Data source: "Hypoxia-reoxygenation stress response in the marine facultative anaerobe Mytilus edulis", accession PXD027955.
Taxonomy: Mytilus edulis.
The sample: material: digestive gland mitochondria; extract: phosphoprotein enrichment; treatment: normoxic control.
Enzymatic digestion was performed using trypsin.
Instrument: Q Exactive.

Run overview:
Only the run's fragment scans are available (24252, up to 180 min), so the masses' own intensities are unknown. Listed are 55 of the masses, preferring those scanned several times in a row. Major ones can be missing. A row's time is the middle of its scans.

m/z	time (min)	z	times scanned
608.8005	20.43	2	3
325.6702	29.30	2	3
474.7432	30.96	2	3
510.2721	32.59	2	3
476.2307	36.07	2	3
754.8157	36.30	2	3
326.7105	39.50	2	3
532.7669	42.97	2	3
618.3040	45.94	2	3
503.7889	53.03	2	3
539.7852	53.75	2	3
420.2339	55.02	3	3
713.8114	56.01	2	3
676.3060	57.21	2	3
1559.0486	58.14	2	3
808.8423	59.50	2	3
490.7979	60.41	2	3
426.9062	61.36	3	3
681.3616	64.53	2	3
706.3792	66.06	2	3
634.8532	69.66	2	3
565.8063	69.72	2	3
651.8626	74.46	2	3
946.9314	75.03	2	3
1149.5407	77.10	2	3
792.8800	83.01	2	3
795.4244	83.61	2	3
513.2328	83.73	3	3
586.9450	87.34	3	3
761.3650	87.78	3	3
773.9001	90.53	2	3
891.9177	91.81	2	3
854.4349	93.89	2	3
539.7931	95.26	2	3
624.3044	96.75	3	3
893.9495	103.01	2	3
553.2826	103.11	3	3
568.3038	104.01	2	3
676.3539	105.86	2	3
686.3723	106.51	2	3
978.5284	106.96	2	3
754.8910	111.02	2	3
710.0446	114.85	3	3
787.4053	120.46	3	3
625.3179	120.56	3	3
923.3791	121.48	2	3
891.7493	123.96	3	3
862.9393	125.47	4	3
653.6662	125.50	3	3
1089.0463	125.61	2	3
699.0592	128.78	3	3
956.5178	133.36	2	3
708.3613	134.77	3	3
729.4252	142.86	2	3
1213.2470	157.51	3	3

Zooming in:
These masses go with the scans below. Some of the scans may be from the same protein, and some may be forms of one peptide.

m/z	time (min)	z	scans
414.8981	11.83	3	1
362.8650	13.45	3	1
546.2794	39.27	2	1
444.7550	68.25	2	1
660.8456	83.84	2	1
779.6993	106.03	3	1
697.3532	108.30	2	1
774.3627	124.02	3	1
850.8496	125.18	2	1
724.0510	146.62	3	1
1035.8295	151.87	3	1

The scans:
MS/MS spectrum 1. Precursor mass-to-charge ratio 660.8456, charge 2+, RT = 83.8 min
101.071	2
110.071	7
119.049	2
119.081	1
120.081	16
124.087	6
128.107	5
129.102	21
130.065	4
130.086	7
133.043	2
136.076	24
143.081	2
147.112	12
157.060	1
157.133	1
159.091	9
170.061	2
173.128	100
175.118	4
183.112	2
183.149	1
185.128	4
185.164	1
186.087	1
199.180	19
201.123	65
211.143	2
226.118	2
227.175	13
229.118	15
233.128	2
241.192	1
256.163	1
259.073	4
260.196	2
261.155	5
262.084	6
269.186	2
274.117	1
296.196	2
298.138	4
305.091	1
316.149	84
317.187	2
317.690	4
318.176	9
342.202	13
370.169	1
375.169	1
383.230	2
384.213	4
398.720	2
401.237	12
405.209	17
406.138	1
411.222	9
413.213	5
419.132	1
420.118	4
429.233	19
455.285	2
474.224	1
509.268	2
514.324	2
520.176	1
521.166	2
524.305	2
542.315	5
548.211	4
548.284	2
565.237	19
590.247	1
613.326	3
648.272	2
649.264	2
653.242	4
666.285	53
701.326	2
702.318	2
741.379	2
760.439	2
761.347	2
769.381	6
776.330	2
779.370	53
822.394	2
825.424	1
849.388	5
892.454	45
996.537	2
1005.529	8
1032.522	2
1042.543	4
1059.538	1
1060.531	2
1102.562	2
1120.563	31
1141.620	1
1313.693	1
Peptide: SIDILITC(cam)SGNK [firm]
Peak labels:
147.11  y1
261.16  y2
318.18  y3
405.21  y4
565.24  y5
666.29  y6
779.37  y7
892.45  y8
1005.53  y9
1120.56  y10
201.12  b2
316.15  b3
429.23  b4
542.32  b5
1060.53  b10
129.10  y1-H2O
130.09  y1-NH3
548.21  y5-NH3
648.27  y6-H2O
649.26  y6-NH3
1102.56  y10-H2O
183.11  b2-H2O
298.14  b3-H2O
411.22  b4-H2O
524.31  b5-H2O
173.13  a2
401.24  a4
514.32  a5
199.18  int IL-CO
227.18  int IL
229.12  int ID
262.08  int TC(cam)
305.09  int C(cam)SG
342.20  int IDI
375.17  int ITC(cam)
406.14  int TC(cam)SG
419.13  int C(cam)SGN
455.29  int IDIL
133.04  imm C(cam)

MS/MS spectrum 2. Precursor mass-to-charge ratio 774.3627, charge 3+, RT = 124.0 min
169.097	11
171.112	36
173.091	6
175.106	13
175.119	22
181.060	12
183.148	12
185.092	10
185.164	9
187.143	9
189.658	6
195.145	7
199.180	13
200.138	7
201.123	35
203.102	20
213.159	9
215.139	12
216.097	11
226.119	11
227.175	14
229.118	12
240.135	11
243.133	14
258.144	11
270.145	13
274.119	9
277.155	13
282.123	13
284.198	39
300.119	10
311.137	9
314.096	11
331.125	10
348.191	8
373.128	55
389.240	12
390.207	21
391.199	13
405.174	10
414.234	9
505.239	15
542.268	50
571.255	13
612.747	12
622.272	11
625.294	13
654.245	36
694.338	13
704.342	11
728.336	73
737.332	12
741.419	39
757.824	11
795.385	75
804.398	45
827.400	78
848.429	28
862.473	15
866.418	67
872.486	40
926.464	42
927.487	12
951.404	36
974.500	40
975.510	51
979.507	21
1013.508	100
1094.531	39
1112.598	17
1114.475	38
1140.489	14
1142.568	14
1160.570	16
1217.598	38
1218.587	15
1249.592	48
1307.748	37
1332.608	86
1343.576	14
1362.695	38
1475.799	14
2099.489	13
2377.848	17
Peptide: TTDEDKFNYLDLATSSMLEK [good]
Peak labels:
389.24  y3
694.34  y6
795.39  y7
866.42  y8
979.51  y9
1094.53  y10
203.10  b2
951.40  b8
1114.48  b9
728.34  b12++
258.14  y2-H2O
848.43  y8-H2O
185.09  b2-H2O
300.12  b3-H2O
175.11  a2
391.20  int DKF
505.24  int DKFN

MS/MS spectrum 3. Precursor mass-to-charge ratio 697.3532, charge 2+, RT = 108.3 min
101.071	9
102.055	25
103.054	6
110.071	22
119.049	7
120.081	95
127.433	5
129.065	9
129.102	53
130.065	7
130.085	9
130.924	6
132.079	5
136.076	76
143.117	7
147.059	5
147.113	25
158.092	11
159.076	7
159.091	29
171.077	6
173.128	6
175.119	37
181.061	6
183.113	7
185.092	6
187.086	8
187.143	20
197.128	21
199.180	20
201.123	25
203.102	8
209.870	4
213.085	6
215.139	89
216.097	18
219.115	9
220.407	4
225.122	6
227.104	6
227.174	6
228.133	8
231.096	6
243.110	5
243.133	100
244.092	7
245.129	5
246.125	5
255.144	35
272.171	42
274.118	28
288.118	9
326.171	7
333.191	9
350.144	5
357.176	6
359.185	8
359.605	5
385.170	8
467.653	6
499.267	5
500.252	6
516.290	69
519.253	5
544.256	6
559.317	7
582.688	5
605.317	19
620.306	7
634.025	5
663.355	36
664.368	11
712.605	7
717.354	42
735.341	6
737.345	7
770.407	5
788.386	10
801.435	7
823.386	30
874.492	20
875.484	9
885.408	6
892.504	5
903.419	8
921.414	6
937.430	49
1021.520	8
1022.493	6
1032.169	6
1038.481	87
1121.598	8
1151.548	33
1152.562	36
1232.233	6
Peptide: LEITNC(cam)FPFPR [firm]
Peak labels:
175.12  y1
272.17  y2
516.29  y4
663.36  y5
823.39  y6
937.43  y7
1038.48  y8
1151.55  y9
243.13  b2
158.09  y1-NH3
255.14  y2-NH3
499.27  y4-NH3
225.12  b2-H2O
215.14  a2
216.10  int TN
245.13  int FP
102.06  imm E
120.08  imm F

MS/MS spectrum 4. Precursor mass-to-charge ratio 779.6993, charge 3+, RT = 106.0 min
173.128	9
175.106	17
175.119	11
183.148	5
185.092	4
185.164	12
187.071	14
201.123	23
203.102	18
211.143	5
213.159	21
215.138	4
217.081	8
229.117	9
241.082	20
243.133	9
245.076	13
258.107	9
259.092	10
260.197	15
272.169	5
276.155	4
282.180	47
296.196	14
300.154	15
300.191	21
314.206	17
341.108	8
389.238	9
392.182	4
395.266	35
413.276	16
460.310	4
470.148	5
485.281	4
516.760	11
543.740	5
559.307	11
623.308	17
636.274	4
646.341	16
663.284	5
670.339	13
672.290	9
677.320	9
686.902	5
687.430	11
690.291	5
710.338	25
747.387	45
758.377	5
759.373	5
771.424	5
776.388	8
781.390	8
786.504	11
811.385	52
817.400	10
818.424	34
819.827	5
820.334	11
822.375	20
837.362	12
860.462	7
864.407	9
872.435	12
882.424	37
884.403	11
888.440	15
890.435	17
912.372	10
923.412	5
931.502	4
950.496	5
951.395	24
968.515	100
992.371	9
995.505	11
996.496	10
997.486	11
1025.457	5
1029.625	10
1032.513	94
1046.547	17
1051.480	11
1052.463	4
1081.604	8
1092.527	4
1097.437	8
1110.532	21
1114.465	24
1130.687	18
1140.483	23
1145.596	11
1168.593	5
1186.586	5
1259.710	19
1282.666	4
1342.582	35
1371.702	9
Relative to scan 2, this peptide measures about 16.01 Da heavier. Shared peaks include that scan's b2, b8, b9 and y3. Moved by the same mass: scan 2's y6 to 710.34, y7 to 811.39, y8 to 882.42, y9 to 995.51, y10 to 1110.53.
Peptide: TTDEDKFNYLDLATSSM(ox)LEK [firm]
Peak labels:
276.16  y2
389.24  y3
623.31  y5
710.34  y6
811.39  y7
882.42  y8
995.51  y9
1110.53  y10
888.44  y15++
203.10  b2
690.29  b6
837.36  b7
951.40  b8
1114.47  b9
1342.58  b11
559.31  y5-CH4SO
646.34  y6-CH4SO
747.39  y7-CH4SO
818.42  y8-CH4SO
864.41  y8-H2O
931.50  y9-CH4SO
1092.53  y10-H2O
185.09  b2-H2O
820.33  b7-NH3
1097.44  b9-NH3
663.28  b11-NH3++
175.11  a2
923.41  a8
300.15  int DLA
392.18  int YLD

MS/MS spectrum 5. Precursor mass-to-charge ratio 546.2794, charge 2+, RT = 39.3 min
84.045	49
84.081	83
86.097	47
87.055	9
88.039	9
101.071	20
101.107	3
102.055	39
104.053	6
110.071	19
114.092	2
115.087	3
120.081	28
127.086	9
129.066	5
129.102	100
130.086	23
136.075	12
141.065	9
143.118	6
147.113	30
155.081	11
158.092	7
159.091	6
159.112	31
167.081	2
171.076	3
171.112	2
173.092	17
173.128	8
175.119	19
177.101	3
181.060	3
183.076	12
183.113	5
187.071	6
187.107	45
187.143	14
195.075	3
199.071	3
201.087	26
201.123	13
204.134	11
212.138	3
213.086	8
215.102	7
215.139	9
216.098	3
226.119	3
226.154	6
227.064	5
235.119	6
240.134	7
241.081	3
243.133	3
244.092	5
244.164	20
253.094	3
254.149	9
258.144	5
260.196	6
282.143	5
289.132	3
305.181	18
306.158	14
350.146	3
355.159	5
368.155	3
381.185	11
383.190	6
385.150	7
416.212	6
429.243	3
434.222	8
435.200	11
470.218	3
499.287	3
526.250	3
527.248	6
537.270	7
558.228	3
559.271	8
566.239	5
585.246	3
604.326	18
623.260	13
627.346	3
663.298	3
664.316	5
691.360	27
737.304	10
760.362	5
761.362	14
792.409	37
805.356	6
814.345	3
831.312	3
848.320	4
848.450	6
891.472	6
Peptide: EAVTSGLETGK [good]
Peak labels:
147.11  y1
204.13  y2
305.18  y3
434.22  y4
604.33  y6
691.36  y7
792.41  y8
891.47  y9
201.09  b2
129.10  y1-H2O
130.09  y1-NH3
187.11  y2-NH3
416.21  y4-H2O
183.08  b2-H2O
282.14  b3-H2O
383.19  b4-H2O
470.22  b5-H2O
527.25  b6-H2O
102.06  a1
173.09  a2
240.13  int SGL-H2O
258.14  int SGL
84.05  imm E-H2O
84.08  imm K-NH3
86.10  imm L/I
101.11  imm K

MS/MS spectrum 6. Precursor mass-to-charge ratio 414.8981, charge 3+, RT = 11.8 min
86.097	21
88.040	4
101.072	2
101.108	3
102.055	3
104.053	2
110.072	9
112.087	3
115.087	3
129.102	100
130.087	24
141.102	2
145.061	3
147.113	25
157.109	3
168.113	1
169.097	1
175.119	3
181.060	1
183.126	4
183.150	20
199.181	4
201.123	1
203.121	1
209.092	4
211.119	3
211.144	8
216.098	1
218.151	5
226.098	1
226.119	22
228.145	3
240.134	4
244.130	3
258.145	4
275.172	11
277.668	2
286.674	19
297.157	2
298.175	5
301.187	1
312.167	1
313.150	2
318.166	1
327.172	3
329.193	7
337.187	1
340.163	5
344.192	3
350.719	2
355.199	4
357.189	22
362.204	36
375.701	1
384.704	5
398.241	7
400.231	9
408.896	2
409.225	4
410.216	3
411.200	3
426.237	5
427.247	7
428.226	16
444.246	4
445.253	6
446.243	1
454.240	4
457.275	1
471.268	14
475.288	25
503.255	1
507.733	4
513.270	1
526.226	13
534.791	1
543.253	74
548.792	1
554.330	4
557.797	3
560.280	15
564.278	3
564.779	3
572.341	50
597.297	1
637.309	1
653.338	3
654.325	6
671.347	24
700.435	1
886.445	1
Peptide: RAEADKPLSGAK [firm]
Peak labels:
147.11  y1
218.15  y2
275.17  y3
362.20  y4
475.29  y5
572.34  y6
286.67  y6++
700.44  y7
350.72  y7++
228.15  b2
357.19  b3
428.23  b4
543.25  b5
671.35  b6
384.70  b7++
513.27  b10++
548.79  b11++
129.10  y1-H2O
130.09  y1-NH3
201.12  y2-NH3
258.15  y3-NH3
344.19  y4-H2O
457.28  y5-H2O
554.33  y6-H2O
277.67  y6-H2O++
534.79  y11-H2O++
211.12  b2-NH3
340.16  b3-NH3
410.22  b4-H2O
411.20  b4-NH3
526.23  b5-NH3
653.34  b6-H2O
654.33  b6-NH3
327.17  b6-H2O++
375.70  b7-H2O++
329.19  a3
400.23  a4
408.90  precursor-H2O+++
409.23  precursor-NH3+++
145.06  int SG
183.15  int PL-CO
211.14  int PL
216.10  int SGA
244.13  int DK
298.18  int PLS
355.20  int PLSG
426.24  int PLSGA
86.10  imm L/I
88.04  imm D
101.11  imm K
102.06  imm E
112.09  imm R-NH3

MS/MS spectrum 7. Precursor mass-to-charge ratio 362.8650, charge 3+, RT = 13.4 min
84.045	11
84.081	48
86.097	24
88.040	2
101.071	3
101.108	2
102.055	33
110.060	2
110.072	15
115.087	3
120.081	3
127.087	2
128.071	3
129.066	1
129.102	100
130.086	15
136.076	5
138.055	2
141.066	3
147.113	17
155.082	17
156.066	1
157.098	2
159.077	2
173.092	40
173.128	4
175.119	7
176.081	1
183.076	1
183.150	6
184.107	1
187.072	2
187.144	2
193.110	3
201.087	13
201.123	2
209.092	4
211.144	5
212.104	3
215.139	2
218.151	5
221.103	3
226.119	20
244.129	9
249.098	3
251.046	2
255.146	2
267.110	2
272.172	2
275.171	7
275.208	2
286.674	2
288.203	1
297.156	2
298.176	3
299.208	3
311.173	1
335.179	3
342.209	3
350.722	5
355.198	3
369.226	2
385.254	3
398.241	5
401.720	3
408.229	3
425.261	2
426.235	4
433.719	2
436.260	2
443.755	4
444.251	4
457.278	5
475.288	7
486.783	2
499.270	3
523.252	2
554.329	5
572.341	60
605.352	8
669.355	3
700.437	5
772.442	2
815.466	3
Relative to scan 6, the neutral mass is about 156.10 Da lighter. Shared peaks include that scan's y1, y2, y3, y5, y6, y6++, y7 and y7++. Moved by the same mass: scan 6's b3 to 201.09 (b2 here).
Peptide: AEADKPLSGAK [firm]
Peak labels:
147.11  y1
218.15  y2
275.17  y3
475.29  y5
572.34  y6
286.67  y6++
700.44  y7
350.72  y7++
815.47  y8
443.76  y9++
201.09  b2
129.10  y1-H2O
130.09  y1-NH3
201.12  y2-NH3
457.28  y5-H2O
554.33  y6-H2O
342.21  y7-NH3++
499.27  y10-H2O++
183.08  b2-H2O
173.09  a2
244.13  a3
298.18  int PLS
355.20  int PLSG
426.24  int PLSGA
84.05  imm E-H2O
84.08  imm K-NH3
86.10  imm L/I
88.04  imm D
101.11  imm K
102.06  imm E

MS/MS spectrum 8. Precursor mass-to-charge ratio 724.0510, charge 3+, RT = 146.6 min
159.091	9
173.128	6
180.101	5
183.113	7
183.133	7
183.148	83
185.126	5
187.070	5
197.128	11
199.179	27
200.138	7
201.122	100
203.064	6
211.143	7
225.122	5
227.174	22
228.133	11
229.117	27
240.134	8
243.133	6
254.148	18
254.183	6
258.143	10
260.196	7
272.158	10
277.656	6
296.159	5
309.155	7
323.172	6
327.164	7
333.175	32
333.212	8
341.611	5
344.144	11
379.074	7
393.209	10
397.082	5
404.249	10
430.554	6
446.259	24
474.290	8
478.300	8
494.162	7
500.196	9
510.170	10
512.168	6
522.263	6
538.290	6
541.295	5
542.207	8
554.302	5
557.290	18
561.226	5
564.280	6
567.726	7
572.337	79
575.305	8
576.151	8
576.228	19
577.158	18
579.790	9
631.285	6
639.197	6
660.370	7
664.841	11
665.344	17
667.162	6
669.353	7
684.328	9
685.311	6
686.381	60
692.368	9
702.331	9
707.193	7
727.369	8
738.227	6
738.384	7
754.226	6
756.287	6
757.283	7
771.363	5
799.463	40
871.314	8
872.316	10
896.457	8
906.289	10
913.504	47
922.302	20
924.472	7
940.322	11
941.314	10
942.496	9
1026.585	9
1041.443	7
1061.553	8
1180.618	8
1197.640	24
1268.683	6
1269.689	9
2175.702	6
Peptide: DLDSSLASLAGNLNINPAASVK [firm]
Peak labels:
333.21  y3
404.25  y4
572.34  y6
686.38  y7
799.46  y8
913.50  y9
1026.59  y10
1197.64  y12
1268.68  y13
229.12  b2
344.14  b3
631.29  b6
702.33  b7
669.35  y7-NH3
1180.62  y12-NH3
500.20  b5-H2O
201.12  a2
240.13  int PAA
254.15  int SLA-H2O
258.14  int ASV
272.16  int SLA
327.16  int PAAS
1269.69  y13 isotope

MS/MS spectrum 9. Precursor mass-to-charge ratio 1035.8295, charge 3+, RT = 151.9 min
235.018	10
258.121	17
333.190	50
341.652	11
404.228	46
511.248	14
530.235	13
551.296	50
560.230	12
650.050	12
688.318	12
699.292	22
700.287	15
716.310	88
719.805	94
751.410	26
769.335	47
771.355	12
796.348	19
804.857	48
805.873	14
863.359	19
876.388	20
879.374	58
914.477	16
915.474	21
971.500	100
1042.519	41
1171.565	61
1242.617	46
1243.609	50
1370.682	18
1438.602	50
Peptide: WAAC(cam)NIYSTQNEVAAALAEAGYSIFAWK [good]
Peak labels:
333.19  y2
404.23  y3
551.30  y4
751.41  y6
914.48  y7
971.50  y8
1042.52  y9
1171.57  y10
1242.62  y11
258.12  b2
716.31  b6
879.37  b7
1438.60  b12
1243.61  y23-NH3++
699.29  b6-NH3
688.32  a6

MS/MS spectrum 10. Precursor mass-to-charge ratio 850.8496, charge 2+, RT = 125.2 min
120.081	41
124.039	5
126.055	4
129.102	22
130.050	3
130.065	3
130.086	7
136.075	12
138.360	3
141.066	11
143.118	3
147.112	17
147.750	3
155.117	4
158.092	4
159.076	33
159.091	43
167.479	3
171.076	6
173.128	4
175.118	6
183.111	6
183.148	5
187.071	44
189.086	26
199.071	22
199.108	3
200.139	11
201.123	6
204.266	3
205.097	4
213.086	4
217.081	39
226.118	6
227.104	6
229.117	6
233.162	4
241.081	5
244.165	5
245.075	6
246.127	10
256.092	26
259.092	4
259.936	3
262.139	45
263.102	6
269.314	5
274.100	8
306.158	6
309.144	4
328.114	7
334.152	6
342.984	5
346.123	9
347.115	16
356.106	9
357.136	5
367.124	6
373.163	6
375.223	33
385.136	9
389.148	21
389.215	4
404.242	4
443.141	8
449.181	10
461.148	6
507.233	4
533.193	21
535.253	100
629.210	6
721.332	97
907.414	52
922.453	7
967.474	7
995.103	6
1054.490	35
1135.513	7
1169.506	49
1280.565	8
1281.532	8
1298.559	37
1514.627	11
Peptide: GESEEDFWWC(cam)IDK [firm]
Peak labels:
147.11  y1
262.14  y2
375.22  y3
535.25  y4
721.33  y5
907.41  y6
1054.49  y7
1169.51  y8
1298.56  y9
1514.63  y11
187.07  b2
274.10  b3
129.10  y1-H2O
130.09  y1-NH3
1281.53  y9-NH3
256.09  b3-H2O
385.14  b4-H2O
629.21  b6-H2O
159.08  a2
189.09  int ES-CO
199.07  int ES-H2O
201.12  int ID-CO
217.08  int ES
229.12  int ID
241.08  int EE-H2O
245.08  int ED
259.09  int EE
263.10  int DF
306.16  int FW-CO
328.11  int ESE-H2O
334.15  int FW
346.12  int ESE
347.12  int WC(cam)
373.16  int WW
389.15  int C(cam)ID
449.18  int DFW
461.15  int SEED
533.19  int WWC(cam)
120.08  imm F
159.09  imm W

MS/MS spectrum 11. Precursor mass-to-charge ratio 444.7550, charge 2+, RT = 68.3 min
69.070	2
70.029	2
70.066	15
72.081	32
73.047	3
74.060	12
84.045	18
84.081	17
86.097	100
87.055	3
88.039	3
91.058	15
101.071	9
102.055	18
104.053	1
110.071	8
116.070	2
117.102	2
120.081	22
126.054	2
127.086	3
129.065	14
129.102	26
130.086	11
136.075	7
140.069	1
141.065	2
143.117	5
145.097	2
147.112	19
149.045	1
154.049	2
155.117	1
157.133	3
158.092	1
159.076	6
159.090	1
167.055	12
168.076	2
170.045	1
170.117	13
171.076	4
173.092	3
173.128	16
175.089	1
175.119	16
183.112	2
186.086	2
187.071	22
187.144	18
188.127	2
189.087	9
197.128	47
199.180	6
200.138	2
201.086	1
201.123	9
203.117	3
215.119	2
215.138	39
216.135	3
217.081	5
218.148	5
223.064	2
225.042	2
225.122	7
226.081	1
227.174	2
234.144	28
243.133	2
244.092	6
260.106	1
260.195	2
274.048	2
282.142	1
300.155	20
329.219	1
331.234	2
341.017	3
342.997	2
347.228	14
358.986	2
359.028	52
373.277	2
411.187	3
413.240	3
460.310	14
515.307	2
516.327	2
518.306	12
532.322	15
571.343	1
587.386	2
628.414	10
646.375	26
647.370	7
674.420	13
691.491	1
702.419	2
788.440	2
Peptide: EIGELLSK [firm]
Peak labels:
147.11  y1
234.14  y2
347.23  y3
460.31  y4
646.38  y6
243.13  b2
300.16  b3
129.10  y1-H2O
130.09  y1-NH3
216.14  y2-H2O
329.22  y3-H2O
571.34  y5-H2O
225.12  b2-H2O
282.14  b3-H2O
411.19  b4-H2O
102.06  a1
215.14  a2
413.24  int IGEL
84.05  imm E-H2O
84.08  imm K-NH3
86.10  imm L/I

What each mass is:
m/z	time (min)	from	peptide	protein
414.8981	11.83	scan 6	RAEADKPLSGAK	Adenosylhomocysteinase (A0A8S3SIQ8)
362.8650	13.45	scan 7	AEADKPLSGAK	Adenosylhomocysteinase (A0A8S3SIQ8)
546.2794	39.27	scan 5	EAVTSGLETGK	Uncharacterized protein (A0A8S3SAZ6)
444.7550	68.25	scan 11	EIGELLSK	Uncharacterized protein (A0A8S3SAZ6)
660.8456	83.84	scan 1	SIDILITC(cam)SGNK	Adenosylhomocysteinase (A0A8S3SIQ8)
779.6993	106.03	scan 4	TTDEDKFNYLDLATSSM(ox)LEK	Eukaryotic translation initiation factor 3 subunit H (A0A8S3TZM4)
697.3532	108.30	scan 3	LEITNC(cam)FPFPR	Eukaryotic translation initiation factor 3 subunit H (A0A8S3TZM4)
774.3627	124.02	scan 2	TTDEDKFNYLDLATSSMLEK	Eukaryotic translation initiation factor 3 subunit H (A0A8S3TZM4)
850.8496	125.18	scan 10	GESEEDFWWC(cam)IDK	Adenosylhomocysteinase (A0A8S3SIQ8)
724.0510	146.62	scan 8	DLDSSLASLAGNLNINPAASVK	PICALM (A0A8S3U662)
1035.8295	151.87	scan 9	WAAC(cam)NIYSTQNEVAAALAEAGYSIFAWK	Adenosylhomocysteinase (A0A8S3SIQ8)

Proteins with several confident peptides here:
- Scans 1, 6, 7, 9 and 10: 5 peptides of Adenosylhomocysteinase (MEDL_33591, A0A8S3SIQ8). These scans cover residues 59-70, 97-137 and 289-300 of its 453 residues.
- Scans 2, 3 and 4: 2 peptides of Eukaryotic translation initiation factor 3 subunit H (MEDL_46888, A0A8S3TZM4). These scans cover residues 52-62 and 197-216 of its 329 residues.
- Scans 5 and 11: 2 peptides of Uncharacterized protein (MEDL_31903, A0A8S3SAZ6). These scans cover residues 3-21 of its 401 residues.